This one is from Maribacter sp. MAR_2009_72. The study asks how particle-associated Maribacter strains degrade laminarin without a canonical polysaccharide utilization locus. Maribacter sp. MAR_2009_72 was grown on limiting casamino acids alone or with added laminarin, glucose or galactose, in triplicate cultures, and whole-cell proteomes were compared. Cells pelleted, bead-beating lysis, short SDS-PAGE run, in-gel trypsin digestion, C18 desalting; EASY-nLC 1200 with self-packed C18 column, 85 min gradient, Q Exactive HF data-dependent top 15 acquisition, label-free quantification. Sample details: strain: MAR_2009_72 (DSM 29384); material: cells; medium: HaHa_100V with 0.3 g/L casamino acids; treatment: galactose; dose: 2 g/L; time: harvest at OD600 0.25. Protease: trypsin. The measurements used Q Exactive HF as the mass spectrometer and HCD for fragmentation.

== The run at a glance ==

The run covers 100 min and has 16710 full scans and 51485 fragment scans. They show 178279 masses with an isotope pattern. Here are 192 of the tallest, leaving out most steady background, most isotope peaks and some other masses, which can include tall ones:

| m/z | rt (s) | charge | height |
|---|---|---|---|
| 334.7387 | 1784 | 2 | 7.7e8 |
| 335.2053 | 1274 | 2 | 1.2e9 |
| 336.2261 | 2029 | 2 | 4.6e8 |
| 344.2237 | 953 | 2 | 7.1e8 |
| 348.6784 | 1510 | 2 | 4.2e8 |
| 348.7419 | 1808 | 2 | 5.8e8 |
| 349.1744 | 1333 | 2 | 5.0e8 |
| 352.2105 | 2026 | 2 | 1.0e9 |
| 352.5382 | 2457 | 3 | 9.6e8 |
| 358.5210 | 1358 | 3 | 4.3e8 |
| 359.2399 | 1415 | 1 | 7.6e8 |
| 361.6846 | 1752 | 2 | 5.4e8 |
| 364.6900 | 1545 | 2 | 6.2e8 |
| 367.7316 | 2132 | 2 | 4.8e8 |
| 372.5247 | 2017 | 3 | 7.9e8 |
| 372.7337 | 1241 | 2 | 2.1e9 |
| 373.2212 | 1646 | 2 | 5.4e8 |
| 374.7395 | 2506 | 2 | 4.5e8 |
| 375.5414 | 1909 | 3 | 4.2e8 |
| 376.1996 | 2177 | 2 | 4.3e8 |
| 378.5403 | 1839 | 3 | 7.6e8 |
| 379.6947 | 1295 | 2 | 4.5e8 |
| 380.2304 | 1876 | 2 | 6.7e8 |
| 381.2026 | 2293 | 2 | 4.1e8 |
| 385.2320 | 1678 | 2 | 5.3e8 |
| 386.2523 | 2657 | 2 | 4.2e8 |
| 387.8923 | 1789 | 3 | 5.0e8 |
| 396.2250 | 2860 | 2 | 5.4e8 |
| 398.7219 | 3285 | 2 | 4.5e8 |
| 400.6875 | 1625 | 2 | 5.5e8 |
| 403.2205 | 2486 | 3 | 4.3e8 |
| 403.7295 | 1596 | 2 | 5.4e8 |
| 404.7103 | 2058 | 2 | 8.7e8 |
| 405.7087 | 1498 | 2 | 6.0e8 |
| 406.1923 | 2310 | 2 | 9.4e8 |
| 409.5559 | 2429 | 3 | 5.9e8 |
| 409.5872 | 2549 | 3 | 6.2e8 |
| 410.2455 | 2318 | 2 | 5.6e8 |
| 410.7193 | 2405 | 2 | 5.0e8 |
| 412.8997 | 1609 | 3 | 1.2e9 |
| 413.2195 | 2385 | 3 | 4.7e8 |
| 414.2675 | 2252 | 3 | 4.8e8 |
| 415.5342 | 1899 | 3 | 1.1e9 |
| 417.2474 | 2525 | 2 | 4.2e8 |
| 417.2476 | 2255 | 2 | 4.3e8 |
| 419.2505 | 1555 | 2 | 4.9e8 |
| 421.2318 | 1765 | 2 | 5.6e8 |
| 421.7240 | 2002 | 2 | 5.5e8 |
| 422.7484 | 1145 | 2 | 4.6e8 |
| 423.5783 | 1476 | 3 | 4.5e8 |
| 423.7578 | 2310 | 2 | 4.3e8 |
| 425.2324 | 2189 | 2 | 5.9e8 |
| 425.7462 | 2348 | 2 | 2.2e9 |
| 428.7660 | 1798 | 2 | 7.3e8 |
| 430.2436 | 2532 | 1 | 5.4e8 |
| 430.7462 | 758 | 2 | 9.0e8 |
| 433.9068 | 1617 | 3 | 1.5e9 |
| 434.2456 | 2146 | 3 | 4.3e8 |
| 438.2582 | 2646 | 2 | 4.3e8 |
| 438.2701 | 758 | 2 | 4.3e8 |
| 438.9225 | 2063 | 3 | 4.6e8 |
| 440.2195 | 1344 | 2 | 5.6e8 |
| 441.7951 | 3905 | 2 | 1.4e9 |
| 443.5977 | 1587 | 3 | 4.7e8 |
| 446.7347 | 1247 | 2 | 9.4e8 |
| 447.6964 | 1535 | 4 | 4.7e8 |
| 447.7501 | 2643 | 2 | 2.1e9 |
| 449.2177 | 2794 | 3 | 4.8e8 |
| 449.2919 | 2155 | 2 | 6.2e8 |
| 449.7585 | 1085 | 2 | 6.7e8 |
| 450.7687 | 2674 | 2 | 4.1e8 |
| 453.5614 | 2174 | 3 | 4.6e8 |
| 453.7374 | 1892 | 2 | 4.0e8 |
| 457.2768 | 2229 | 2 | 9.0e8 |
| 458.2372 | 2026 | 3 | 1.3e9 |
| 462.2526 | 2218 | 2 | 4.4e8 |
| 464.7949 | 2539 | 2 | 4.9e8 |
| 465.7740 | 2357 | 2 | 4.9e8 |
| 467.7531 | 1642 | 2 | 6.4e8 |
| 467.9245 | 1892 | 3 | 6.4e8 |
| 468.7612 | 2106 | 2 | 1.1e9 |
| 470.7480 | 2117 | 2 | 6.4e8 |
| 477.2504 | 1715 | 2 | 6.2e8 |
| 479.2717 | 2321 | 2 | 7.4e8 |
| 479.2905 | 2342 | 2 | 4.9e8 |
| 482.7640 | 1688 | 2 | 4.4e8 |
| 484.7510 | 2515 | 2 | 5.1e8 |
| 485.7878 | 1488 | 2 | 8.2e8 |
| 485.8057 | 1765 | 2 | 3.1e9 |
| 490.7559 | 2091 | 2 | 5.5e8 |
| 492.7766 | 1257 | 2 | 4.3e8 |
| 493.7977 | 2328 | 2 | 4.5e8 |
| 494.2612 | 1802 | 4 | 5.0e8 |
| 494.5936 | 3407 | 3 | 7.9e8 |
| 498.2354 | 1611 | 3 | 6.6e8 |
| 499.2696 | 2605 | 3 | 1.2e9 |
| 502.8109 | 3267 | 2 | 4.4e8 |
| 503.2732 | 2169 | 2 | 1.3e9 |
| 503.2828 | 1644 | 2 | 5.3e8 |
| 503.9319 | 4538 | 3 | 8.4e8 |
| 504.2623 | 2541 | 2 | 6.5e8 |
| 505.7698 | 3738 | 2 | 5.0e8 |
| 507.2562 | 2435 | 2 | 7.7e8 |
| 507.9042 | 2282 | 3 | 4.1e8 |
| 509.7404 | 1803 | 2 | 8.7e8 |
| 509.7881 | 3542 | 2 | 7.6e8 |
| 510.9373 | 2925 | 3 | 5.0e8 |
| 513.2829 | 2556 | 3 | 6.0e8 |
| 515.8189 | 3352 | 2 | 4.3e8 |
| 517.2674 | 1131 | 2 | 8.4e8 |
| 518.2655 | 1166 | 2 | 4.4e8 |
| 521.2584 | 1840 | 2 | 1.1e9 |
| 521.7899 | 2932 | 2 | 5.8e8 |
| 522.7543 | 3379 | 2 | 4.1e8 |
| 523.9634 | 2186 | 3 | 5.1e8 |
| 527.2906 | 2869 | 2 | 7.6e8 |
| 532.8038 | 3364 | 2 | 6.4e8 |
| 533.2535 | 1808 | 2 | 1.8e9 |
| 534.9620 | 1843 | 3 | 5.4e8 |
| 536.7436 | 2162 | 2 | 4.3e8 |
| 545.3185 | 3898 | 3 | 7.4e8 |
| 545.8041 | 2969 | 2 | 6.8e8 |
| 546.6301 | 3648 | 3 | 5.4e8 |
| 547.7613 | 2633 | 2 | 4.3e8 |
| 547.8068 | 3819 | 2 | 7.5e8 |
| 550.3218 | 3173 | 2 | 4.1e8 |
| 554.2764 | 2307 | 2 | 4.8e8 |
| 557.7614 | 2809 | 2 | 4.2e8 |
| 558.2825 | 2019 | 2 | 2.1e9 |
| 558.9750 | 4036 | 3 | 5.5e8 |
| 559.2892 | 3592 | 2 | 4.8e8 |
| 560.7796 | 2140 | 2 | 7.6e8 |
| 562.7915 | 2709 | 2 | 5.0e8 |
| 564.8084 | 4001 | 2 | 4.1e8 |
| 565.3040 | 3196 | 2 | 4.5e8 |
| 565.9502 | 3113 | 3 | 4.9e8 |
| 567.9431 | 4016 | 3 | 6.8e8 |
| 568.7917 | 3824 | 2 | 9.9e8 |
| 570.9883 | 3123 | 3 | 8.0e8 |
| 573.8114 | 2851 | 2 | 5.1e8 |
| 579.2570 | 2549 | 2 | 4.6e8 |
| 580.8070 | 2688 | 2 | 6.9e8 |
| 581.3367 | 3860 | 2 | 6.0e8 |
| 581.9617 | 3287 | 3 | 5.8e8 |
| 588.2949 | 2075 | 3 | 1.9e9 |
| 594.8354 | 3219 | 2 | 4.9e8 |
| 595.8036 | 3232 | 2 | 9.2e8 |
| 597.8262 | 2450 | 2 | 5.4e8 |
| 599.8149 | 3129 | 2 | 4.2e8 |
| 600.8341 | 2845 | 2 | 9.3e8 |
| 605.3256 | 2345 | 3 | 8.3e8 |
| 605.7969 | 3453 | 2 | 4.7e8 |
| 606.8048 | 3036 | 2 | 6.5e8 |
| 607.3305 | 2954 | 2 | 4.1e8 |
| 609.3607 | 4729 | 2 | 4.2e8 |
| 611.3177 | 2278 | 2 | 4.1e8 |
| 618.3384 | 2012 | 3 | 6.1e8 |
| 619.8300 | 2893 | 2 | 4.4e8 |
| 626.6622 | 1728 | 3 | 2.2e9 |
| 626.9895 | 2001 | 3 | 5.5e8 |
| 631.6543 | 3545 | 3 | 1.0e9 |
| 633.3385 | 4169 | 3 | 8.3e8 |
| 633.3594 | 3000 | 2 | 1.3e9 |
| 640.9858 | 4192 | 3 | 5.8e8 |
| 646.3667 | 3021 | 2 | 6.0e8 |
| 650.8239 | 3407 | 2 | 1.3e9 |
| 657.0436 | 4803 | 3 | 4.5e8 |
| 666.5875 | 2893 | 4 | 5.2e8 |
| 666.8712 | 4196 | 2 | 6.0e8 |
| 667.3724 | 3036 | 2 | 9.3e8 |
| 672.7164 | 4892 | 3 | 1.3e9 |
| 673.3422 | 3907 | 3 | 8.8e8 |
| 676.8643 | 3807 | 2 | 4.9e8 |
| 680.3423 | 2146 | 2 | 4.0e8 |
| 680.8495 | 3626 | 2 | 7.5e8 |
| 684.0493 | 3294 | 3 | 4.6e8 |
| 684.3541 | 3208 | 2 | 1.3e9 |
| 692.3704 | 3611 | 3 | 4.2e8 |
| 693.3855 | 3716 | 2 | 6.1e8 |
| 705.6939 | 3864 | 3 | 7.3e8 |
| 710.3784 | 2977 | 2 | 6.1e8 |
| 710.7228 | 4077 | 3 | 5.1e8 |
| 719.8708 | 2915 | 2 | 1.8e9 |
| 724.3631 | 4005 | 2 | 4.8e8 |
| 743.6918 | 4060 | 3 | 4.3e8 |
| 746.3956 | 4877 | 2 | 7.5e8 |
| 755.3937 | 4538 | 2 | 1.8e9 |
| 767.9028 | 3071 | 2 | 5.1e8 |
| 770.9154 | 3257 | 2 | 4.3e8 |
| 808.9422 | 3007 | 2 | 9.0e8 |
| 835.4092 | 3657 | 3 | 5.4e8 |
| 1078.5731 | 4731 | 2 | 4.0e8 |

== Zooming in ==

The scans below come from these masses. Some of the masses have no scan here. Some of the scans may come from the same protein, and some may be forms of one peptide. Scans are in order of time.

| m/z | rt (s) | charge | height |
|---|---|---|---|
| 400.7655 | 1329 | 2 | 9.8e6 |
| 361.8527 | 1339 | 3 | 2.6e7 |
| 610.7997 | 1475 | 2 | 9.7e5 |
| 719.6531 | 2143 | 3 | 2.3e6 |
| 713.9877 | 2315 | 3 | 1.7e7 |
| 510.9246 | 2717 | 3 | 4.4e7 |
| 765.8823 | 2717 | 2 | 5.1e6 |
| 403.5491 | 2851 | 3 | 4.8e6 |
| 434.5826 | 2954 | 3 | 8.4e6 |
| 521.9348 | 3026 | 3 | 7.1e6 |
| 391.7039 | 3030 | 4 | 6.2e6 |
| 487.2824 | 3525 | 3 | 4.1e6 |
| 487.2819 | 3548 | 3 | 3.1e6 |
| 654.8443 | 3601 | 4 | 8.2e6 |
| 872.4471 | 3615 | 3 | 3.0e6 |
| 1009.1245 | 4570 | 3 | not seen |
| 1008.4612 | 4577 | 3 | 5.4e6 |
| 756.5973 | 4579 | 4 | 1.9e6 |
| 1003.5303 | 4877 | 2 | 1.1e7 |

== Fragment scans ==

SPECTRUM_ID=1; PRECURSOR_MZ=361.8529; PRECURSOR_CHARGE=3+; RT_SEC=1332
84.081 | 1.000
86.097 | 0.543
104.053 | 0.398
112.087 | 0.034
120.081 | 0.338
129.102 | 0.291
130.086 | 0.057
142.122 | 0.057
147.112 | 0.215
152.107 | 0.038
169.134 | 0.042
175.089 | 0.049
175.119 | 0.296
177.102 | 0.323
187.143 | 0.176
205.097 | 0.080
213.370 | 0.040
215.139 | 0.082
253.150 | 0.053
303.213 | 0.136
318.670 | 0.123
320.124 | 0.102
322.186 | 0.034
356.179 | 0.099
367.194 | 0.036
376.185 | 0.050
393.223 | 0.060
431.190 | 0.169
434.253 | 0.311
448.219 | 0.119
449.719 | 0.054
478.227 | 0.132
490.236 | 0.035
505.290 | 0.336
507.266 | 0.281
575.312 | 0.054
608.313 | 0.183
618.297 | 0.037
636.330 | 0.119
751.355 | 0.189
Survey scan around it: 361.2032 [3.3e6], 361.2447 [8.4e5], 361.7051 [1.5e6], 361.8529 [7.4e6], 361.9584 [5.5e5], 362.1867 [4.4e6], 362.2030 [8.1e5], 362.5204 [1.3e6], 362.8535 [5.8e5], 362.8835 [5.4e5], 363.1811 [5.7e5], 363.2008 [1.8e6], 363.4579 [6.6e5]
First choice: KGFDMAMKR, probability 0.99
Peak identities: 175.12 (y1 +R) | 303.21 (y2 +K) | 434.25 (y3 +M) | 505.29 (y4 +A) | 253.15 (y4^2) | 636.33 (y5 +M) | 318.67 (y5^2) | 751.36 (y6 +D) | 376.19 (y6^2) | 449.72 (y7^2 +F) | 478.23 (y8^2 +G) | 448.22 (b4) | 431.19 (b4-NH3) | 356.18 (precursor-NH3^3) | 177.10 (internal GF-CO) | 205.10 (internal GF) | 320.12 (internal GFD) | 84.08 (K-NH3 immonium) | 104.05 (M immonium) | 112.09 (R-NH3 immonium) | 120.08 (F immonium)

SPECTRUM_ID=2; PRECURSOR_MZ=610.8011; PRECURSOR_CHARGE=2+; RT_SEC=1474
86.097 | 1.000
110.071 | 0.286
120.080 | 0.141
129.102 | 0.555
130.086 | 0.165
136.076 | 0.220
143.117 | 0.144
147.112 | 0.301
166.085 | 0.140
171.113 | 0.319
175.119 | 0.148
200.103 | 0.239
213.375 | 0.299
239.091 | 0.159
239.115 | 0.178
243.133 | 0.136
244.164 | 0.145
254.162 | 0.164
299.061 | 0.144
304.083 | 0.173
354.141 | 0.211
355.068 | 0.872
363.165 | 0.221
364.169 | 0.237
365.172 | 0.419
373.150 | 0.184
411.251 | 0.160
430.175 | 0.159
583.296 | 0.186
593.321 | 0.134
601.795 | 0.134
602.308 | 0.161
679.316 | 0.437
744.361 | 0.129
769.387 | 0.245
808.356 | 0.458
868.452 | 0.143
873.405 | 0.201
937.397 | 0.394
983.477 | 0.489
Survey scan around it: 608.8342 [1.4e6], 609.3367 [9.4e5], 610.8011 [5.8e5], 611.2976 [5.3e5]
First choice: VAIEEGSNM[+15.9949]VR, probability 0.99
Peak identities: 175.12 (y1 +R) | 679.32 (y6) | 808.36 (y7 +E) | 937.40 (y8 +E) | 171.11 (b2 +VA) | 744.36 (y7-CH4SO) | 873.41 (y8-CH4SO) | 143.12 (a2) | 601.80 (precursor-H2O^2) | 86.10 (L/I immonium)

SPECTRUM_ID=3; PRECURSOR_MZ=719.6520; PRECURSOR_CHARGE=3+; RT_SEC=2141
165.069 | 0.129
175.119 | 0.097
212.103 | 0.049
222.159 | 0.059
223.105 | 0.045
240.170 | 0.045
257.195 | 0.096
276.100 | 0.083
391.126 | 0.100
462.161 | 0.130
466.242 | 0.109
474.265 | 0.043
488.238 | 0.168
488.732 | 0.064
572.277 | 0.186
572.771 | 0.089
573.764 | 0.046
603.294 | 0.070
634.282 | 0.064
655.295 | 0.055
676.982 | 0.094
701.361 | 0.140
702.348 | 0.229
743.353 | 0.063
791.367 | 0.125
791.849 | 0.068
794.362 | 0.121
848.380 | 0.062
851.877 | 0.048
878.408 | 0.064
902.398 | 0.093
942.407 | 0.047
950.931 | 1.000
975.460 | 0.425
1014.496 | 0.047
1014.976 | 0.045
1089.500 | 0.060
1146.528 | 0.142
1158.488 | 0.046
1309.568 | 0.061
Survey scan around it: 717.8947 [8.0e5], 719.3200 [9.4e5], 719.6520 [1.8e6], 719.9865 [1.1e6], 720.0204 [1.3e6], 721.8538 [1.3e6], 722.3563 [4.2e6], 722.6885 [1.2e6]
First choice: M[+15.9949]QDALAN[+0.9840]SYGNPSSTHSFGR, probability 0.80 or M[+15.9949]QDALANSYGNPSSTHSFGR selected as M+1, probability 0.05
Either deamidation, or the instrument picked a heavier isotope.
Peak identities (first sequence): 175.12 (y1 +R) | 466.24 (y4 +SFG) | 603.29 (y5 +H) | 791.37 (y7 +ST) | 878.41 (y8 +S) | 975.46 (y9 +P) | 488.24 (y9^2) | 1089.50 (y10 +N) | 1146.53 (y11 +G) | 573.76 (y11^2) | 1309.57 (y12 +Y) | 655.30 (y12^2) | 791.85 (y15^2 +AN[+0.9840]S) | 848.38 (y16^2 +L) | 276.10 (b2 +M[+15.9949]Q) | 391.13 (b3 +D) | 462.16 (b4 +A) | 212.10 (b2-CH4SO)

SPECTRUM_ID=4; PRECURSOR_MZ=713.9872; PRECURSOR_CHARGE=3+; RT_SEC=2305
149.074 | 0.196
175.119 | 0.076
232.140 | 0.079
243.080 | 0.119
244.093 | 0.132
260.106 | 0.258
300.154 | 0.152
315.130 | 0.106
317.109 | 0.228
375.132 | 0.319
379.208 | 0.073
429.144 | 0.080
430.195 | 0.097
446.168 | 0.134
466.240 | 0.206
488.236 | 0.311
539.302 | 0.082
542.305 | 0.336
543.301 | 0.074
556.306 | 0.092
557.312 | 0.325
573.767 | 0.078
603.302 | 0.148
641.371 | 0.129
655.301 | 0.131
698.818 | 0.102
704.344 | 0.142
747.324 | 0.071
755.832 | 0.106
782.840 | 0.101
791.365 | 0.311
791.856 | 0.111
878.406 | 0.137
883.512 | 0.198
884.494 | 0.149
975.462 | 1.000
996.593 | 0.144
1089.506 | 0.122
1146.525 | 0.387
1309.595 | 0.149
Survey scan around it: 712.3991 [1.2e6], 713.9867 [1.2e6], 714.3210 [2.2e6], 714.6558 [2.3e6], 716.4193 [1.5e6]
First choice: MQDALANSYGNPSSTHSFGR, probability 0.99
Peak identities: 175.12 (y1 +R) | 232.14 (y2 +G) | 379.21 (y3 +F) | 466.24 (y4 +S) | 603.30 (y5 +H) | 704.34 (y6 +T) | 878.41 (y8 +SS) | 975.46 (y9 +P) | 488.24 (y9^2) | 1089.51 (y10 +N) | 1146.53 (y11 +G) | 573.77 (y11^2) | 1309.60 (y12 +Y) | 655.30 (y12^2) | 698.82 (y13^2 +S) | 755.83 (y14^2 +N) | 260.11 (b2 +MQ) | 375.13 (b3 +D) | 446.17 (b4 +A) | 747.32 (y14-NH3^2) | 782.84 (y15-NH3^2) | 243.08 (b2-NH3) | 429.14 (b4-NH3) | 244.09 (internal QD) | 300.15 (internal DAL) | 315.13 (internal QDA)

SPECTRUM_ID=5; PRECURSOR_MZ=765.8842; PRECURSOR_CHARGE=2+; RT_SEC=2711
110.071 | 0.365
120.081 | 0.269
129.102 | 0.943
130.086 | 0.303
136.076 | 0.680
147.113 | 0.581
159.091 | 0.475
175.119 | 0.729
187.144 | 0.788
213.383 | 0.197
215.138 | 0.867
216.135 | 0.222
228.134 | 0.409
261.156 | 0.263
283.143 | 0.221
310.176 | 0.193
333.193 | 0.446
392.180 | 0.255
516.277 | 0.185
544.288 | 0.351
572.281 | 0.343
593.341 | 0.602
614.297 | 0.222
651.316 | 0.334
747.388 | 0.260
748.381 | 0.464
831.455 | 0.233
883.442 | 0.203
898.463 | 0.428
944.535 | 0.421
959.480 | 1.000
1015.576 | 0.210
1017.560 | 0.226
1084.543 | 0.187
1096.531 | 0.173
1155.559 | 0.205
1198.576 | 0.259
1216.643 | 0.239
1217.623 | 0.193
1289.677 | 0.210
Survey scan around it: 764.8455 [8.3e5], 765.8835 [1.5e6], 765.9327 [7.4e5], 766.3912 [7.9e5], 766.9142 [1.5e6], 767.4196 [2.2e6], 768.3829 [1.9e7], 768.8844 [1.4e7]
First choice: LASYHPDALTEWK, probability 0.90
Peak identities: 147.11 (y1 +K) | 333.19 (y2 +W) | 959.48 (y8) | 1096.53 (y9 +H) | 572.28 (b5) | 1198.58 (b11) | 129.10 (y1-H2O) | 130.09 (y1-NH3) | 651.32 (b6-H2O) | 544.29 (a5) | 110.07 (H immonium) | 136.08 (Y immonium) | 159.09 (W immonium)

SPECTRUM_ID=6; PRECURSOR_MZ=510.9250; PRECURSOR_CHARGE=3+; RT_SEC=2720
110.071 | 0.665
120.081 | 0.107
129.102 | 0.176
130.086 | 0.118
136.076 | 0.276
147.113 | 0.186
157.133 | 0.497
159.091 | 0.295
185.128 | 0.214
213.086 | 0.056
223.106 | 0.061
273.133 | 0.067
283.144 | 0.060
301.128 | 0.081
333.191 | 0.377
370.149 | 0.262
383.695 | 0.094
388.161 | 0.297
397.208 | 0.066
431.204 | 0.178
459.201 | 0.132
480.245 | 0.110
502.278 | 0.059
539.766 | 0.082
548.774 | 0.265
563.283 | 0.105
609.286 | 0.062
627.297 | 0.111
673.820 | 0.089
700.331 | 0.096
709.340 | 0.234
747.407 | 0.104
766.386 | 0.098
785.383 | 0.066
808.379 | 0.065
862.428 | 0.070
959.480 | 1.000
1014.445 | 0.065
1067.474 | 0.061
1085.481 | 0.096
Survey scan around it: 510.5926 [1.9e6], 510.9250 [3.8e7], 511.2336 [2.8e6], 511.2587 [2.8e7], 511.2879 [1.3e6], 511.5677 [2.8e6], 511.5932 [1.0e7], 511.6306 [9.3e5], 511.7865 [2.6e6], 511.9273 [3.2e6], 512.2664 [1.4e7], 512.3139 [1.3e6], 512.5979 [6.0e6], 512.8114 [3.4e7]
Same neutral mass as scan 5, in a different charge state and at about the same time. Shared peaks include scan 5's y1, y2 and y8.
First choice: LASYHPDALTEWK, probability 0.99
Peak identities: 147.11 (y1 +K) | 333.19 (y2 +W) | 563.28 (y4 +TE) | 747.41 (y6 +AL) | 862.43 (y7 +D) | 959.48 (y8 +P) | 480.25 (y8^2) | 548.77 (y9^2 +H) | 673.82 (y11^2 +SY) | 709.34 (y12^2 +A) | 185.13 (b2 +LA) | 129.10 (y1-H2O) | 130.09 (y1-NH3) | 223.11 (y3-NH3^2) | 539.77 (y9-H2O^2) | 700.33 (y12-H2O^2) | 157.13 (a2) | 213.09 (internal PD) | 273.13 (internal YH-CO) | 301.13 (internal YH) | 370.15 (internal SYH-H2O) | 388.16 (internal SYH) | 397.21 (internal PDAL) | 459.20 (internal ASYH) | 627.30 (internal PDALTE) | 110.07 (H immonium) | 136.08 (Y immonium) | 159.09 (W immonium)

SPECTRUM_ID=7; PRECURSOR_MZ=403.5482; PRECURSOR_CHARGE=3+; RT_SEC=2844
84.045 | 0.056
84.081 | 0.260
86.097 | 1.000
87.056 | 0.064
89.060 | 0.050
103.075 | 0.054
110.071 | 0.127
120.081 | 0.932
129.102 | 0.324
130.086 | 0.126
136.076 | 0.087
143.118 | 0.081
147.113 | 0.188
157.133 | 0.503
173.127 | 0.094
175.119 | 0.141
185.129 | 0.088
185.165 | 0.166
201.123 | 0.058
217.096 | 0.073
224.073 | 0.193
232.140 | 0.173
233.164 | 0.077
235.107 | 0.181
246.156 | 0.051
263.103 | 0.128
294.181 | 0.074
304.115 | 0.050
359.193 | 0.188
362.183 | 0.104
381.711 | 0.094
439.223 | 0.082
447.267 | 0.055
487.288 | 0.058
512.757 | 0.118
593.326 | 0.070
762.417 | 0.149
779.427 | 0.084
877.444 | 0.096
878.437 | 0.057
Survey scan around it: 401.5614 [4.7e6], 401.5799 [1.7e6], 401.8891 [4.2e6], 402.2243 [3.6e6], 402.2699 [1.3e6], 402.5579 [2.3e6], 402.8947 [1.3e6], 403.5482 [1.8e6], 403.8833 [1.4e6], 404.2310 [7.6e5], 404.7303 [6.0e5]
First choice: WKDDFEKLK, probability 0.35
Peak identities: 147.11 (y1 +K) | 779.43 (y6) | 129.10 (y1-H2O) | 130.09 (y1-NH3) | 762.42 (y6-NH3) | 381.71 (y6-NH3^2) | 877.44 (y7-NH3) | 439.22 (y7-NH3^2) | 235.11 (internal DF-CO) | 263.10 (internal DF) | 84.05 (E-H2O immonium) | 84.08 (K-NH3 immonium) | 86.10 (L/I immonium) | 120.08 (F immonium)

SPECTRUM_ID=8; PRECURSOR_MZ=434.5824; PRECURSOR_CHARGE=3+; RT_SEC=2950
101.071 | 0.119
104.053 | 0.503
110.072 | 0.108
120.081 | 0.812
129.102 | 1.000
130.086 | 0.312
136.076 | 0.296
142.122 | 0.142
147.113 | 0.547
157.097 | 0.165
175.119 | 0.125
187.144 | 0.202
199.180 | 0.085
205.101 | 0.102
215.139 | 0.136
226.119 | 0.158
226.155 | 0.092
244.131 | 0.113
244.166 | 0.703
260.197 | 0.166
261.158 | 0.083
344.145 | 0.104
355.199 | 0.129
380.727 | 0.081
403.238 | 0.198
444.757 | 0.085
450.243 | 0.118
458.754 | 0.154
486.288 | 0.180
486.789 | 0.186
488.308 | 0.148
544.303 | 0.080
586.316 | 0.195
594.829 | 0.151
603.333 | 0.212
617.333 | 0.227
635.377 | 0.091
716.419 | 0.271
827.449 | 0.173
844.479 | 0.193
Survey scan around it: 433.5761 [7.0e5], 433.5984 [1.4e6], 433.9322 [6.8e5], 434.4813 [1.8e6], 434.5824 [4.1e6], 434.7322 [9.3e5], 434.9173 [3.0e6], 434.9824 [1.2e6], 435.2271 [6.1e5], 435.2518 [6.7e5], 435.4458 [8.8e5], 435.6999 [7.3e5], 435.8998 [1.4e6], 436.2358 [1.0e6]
First choice: LTDKQIDDLLK, probability 0.99
Peak identities: 147.11 (y1 +K) | 260.20 (y2 +L) | 187.14 (y3^2 +L) | 488.31 (y4 +D) | 603.33 (y5 +D) | 716.42 (y6 +I) | 844.48 (y7 +Q) | 486.79 (y8^2 +K) | 544.30 (y9^2 +D) | 594.83 (y10^2 +T) | 215.14 (b2 +LT) | 586.32 (b5 +DKQ) | 129.10 (y1-H2O) | 130.09 (y1-NH3) | 827.45 (y7-NH3) | 344.15 (internal IDD) | 101.07 (Q immonium)

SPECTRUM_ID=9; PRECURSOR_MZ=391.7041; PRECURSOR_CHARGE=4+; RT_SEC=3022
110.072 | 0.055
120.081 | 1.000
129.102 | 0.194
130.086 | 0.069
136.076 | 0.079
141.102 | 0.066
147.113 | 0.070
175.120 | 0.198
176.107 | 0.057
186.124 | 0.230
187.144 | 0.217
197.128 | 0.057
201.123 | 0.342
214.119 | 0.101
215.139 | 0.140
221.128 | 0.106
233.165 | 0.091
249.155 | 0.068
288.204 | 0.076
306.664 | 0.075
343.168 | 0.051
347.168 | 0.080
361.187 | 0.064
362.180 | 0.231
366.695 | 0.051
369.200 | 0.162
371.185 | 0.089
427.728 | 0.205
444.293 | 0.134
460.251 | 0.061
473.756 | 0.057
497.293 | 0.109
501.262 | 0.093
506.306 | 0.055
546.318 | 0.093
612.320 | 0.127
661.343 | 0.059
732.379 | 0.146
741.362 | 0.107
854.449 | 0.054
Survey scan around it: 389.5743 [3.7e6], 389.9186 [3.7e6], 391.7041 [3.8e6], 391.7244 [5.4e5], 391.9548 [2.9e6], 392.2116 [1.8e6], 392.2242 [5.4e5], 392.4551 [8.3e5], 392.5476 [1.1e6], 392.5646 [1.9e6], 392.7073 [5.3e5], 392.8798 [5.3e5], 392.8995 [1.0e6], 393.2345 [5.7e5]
First choice: NVFTTFLEDKGHR, probability 0.99
Peak identities: 175.12 (y1 +R) | 369.20 (y3 +GH) | 497.29 (y4 +K) | 612.32 (y5 +D) | 306.66 (y5^2) | 741.36 (y6 +E) | 371.19 (y6^2) | 854.45 (y7 +L) | 427.73 (y7^2) | 501.26 (y8^2 +F) | 214.12 (b2 +NV) | 361.19 (b3 +F) | 362.18 (y6-H2O^2) | 186.12 (a2) | 110.07 (H immonium) | 120.08 (F immonium)

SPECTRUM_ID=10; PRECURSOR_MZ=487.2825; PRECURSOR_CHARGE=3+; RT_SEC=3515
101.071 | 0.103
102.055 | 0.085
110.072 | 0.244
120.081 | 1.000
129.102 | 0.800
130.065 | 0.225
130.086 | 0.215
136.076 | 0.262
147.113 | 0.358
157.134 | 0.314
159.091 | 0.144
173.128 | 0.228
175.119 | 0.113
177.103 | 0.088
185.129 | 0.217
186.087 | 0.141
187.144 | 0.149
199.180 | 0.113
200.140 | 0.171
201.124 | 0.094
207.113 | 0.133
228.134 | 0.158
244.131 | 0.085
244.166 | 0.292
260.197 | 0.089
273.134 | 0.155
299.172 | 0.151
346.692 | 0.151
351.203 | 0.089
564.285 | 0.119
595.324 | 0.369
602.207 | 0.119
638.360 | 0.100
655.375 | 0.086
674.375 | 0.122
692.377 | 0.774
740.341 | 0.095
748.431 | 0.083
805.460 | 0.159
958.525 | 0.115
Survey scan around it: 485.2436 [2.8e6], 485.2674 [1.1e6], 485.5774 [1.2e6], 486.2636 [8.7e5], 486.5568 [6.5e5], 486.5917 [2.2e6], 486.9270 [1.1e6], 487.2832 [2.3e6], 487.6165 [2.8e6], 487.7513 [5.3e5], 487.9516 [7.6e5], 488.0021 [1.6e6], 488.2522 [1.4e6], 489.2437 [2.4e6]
First choice: LANLDKLPPFGFK, probability 0.99
Peak identities: 147.11 (y1 +K) | 351.20 (y3 +GF) | 595.32 (y5 +PF) | 692.38 (y6 +P) | 346.69 (y6^2) | 805.46 (y7 +L) | 638.36 (y11^2) | 185.13 (b2 +LA) | 299.17 (b3 +N) | 655.38 (b6 +LDK) | 129.10 (y1-H2O) | 130.09 (y1-NH3) | 157.13 (a2) | 186.09 (internal AN) | 200.14 (internal NL-CO) | 228.13 (internal NL) | 244.13 (internal DK) | 120.08 (F immonium)

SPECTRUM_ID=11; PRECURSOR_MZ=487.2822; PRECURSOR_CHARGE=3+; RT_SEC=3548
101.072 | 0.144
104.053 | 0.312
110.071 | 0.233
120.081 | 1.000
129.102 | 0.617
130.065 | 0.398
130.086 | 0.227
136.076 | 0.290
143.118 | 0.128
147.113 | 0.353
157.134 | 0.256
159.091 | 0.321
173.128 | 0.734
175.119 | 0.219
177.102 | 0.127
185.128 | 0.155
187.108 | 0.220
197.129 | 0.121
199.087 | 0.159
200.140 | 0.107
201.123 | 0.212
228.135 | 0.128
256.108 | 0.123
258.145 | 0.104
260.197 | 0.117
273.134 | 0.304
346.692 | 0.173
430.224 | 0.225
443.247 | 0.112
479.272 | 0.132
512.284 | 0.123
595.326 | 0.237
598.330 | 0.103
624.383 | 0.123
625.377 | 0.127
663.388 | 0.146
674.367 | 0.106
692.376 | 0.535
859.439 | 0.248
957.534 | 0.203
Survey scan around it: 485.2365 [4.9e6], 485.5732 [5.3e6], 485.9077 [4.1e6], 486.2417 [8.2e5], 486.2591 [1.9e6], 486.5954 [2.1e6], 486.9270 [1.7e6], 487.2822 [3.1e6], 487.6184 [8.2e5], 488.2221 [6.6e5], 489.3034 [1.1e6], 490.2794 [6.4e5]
Same precursor as scan 10. The peaks in common include scan 10's b2, y1, y5, y6 and y6^2.
First choice: LANLDKLPPFGFK, probability 0.90
Peak identities: 147.11 (y1 +K) | 595.33 (y5) | 692.38 (y6 +P) | 346.69 (y6^2) | 185.13 (b2 +LA) | 129.10 (y1-H2O) | 130.09 (y1-NH3) | 157.13 (a2) | 120.08 (F immonium)

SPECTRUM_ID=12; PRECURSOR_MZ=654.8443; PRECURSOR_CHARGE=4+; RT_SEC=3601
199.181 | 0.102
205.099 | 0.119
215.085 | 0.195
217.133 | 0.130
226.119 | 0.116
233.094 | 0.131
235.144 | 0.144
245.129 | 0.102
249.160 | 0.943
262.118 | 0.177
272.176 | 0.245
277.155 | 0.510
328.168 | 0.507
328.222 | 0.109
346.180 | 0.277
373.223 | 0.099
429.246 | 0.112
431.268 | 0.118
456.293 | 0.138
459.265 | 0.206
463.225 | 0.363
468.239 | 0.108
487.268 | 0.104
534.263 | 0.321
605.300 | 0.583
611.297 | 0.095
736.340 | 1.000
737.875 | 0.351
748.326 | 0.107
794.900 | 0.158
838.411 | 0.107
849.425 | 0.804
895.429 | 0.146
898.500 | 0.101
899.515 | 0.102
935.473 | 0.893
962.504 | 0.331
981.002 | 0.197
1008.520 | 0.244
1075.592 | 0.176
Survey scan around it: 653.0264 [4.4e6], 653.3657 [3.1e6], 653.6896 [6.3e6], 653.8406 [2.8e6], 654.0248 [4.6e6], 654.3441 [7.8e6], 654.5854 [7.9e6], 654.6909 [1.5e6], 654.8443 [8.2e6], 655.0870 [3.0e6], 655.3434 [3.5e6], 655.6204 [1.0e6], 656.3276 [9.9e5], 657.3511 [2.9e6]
First choice: QLAGTILKDIESSELSNHDSSTLR selected as M+2, probability 0.35
Peak identities: 895.43 (y16^2) | 459.27 (y4-NH3)

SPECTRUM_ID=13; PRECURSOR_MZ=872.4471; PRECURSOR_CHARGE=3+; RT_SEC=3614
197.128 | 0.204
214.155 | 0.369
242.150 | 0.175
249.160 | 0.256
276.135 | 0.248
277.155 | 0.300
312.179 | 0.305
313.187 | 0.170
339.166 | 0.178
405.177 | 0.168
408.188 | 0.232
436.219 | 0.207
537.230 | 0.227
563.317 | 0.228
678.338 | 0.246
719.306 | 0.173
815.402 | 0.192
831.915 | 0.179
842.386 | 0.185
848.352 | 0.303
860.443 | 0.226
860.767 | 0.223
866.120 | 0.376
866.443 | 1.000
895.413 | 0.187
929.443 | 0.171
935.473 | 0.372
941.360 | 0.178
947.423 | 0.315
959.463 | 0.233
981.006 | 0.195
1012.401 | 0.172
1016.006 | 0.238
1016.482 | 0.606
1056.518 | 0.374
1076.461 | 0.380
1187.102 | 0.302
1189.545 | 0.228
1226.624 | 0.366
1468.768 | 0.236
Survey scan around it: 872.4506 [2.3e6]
First choice: QLAGTILKDIESSELSNHDSSTLR selected as M+1, probability 0.90
Peak identities: 563.32 (y5) | 678.34 (y6 +D) | 815.40 (y7 +H) | 929.44 (y8 +N) | 1016.48 (y9 +S) | 895.41 (y16^2) | 959.46 (y17^2 +K) | 1016.01 (y18^2 +L) | 1187.10 (y22^2) | 242.15 (b2 +QL) | 313.19 (b3 +A) | 1468.77 (b14-NH3) | 214.16 (a2) | 866.12 (precursor-H2O^3) | 866.44 (precursor-NH3^3)

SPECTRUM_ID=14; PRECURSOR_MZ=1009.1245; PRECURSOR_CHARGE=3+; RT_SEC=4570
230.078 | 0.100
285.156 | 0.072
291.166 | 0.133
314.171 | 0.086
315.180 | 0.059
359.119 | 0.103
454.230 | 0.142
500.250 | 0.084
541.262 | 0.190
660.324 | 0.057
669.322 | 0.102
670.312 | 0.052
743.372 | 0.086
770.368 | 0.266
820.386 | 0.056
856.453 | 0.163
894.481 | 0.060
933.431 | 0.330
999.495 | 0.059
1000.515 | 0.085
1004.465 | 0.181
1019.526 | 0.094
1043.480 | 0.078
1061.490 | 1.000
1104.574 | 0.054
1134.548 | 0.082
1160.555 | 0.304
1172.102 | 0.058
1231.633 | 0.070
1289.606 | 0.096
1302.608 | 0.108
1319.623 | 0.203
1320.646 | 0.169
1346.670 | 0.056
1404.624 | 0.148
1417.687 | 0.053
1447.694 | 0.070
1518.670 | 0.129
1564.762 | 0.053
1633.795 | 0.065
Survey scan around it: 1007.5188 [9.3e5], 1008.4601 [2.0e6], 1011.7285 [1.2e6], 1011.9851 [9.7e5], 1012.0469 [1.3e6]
First choice: AEIWKDIYDNAWNDEVGAYTQSYGSK selected as M+2, probability 0.85 or AEIWKDIYDNAWN[+0.9840]DEVGAYTQSYGSK selected as M+1, probability 0.15
Either deamidation, or the instrument picked a heavier isotope.
Peak identities (first sequence): 291.17 (y3 +GSK) | 454.23 (y4 +Y) | 541.26 (y5 +S) | 669.32 (y6 +Q) | 770.37 (y7 +T) | 933.43 (y8 +Y) | 1004.47 (y9 +A) | 1061.49 (y10 +G) | 1160.56 (y11 +V) | 1289.61 (y12 +E) | 1404.62 (y13 +D) | 1518.67 (y14 +N) | 314.17 (b3 +AEI) | 500.25 (b4 +W) | 743.37 (b6 +KD) | 856.45 (b7 +I) | 1019.53 (b8 +Y) | 1134.55 (b9 +D) | 1319.62 (b11 +NA) | 1043.48 (y10-H2O) | 1302.61 (b11-NH3) | 230.08 (internal DN) | 315.18 (internal WK) | 359.12 (internal NDE)

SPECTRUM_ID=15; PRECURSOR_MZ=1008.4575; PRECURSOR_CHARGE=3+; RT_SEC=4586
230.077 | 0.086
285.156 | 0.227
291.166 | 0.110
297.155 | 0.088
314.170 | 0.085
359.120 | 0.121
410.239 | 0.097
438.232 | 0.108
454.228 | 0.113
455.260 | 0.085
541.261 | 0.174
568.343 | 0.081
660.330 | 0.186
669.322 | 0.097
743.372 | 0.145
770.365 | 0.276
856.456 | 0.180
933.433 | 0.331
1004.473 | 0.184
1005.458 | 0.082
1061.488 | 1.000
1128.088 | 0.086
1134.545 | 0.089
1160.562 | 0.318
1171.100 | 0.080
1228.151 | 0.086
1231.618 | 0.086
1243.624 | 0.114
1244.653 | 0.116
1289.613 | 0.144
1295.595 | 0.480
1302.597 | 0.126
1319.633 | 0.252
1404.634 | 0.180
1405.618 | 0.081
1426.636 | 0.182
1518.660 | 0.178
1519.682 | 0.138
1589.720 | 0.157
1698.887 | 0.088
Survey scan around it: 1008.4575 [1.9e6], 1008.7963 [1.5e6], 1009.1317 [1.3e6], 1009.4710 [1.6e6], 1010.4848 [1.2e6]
First choice: AEIWKDIYDNAWNDEVGAYTQSYGSK, probability 0.99
Peak identities: 291.17 (y3 +GSK) | 454.23 (y4 +Y) | 541.26 (y5 +S) | 669.32 (y6 +Q) | 770.37 (y7 +T) | 933.43 (y8 +Y) | 1004.47 (y9 +A) | 1061.49 (y10 +G) | 1160.56 (y11 +V) | 1289.61 (y12 +E) | 1404.63 (y13 +D) | 1518.66 (y14 +N) | 314.17 (b3 +AEI) | 743.37 (b6 +WKD) | 856.46 (b7 +I) | 1134.55 (b9 +YD) | 1319.63 (b11 +NA) | 1302.60 (b11-NH3) | 230.08 (internal DN) | 359.12 (internal NDE)

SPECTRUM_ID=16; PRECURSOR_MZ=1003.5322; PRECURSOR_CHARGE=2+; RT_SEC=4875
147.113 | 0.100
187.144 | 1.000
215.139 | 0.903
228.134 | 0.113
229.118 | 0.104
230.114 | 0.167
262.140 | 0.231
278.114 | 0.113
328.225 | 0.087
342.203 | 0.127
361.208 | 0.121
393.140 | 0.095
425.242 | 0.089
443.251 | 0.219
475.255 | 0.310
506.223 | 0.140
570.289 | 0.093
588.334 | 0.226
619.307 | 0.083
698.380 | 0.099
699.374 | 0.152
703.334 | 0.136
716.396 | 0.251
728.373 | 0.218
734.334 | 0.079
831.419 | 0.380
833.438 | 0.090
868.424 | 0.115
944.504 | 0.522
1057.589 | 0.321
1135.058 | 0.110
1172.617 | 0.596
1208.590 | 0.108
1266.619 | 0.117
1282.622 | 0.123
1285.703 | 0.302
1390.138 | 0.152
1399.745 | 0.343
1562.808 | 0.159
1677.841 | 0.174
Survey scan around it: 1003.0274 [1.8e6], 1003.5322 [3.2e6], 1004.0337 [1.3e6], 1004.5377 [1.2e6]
First choice: TLLDYNLDILDQLNVDK selected as M+1, probability 0.99
Peak identities: 147.11 (y1 +K) | 262.14 (y2 +D) | 361.21 (y3 +V) | 475.26 (y4 +N) | 588.33 (y5 +L) | 716.40 (y6 +Q) | 831.42 (y7 +D) | 944.50 (y8 +L) | 1057.59 (y9 +I) | 1172.62 (y10 +D) | 1285.70 (y11 +L) | 1399.75 (y12 +N) | 1562.81 (y13 +Y) | 1677.84 (y14 +D) | 215.14 (b2 +TL) | 328.23 (b3 +L) | 443.25 (b4 +D) | 833.44 (b7 +YNL) | 698.38 (y6-H2O) | 699.37 (y6-NH3) | 425.24 (b4-H2O) | 703.33 (b6-NH3) | 187.14 (a2) | 228.13 (internal NL) | 229.12 (internal LD) | 278.11 (internal YN) | 342.20 (internal LLD) | 393.14 (internal DYN) | 506.22 (internal LDYN)

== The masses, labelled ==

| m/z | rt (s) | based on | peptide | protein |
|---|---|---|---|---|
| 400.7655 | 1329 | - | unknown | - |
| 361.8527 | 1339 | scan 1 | KGFDMAMKR | - |
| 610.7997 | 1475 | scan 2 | VAIEEGSNM[+15.9949]VR | - |
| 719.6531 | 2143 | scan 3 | M[+15.9949]QDALAN[+0.9840]SYGNPSSTHSFGR (uncertain) | - |
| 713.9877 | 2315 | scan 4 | MQDALANSYGNPSSTHSFGR | - |
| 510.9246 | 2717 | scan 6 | LASYHPDALTEWK | - |
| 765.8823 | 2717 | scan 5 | LASYHPDALTEWK | - |
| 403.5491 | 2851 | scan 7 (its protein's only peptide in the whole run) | WKDDFEKLK (only a guess) | nnrE, if the peptide is right (rests on one peptide) |
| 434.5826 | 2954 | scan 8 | LTDKQIDDLLK | - |
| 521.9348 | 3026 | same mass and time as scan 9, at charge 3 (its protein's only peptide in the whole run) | NVFTTFLEDKGHR | Ferric uptake regulation protein (A0A1H4Q202) (rests on one peptide) |
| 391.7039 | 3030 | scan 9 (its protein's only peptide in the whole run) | NVFTTFLEDKGHR | Ferric uptake regulation protein (A0A1H4Q202) (rests on one peptide) |
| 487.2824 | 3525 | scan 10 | LANLDKLPPFGFK | - |
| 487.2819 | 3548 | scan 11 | LANLDKLPPFGFK | - |
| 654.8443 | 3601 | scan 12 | QLAGTILKDIESSELSNHDSSTLR selected as M+2 (only a guess) | - |
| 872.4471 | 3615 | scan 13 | QLAGTILKDIESSELSNHDSSTLR selected as M+1 | - |
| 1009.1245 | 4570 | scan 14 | AEIWKDIYDNAWNDEVGAYTQSYGSK selected as M+2 | - |
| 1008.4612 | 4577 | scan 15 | AEIWKDIYDNAWNDEVGAYTQSYGSK | - |
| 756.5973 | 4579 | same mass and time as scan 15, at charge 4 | AEIWKDIYDNAWNDEVGAYTQSYGSK | - |
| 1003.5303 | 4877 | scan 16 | TLLDYNLDILDQLNVDK selected as M+1 | - |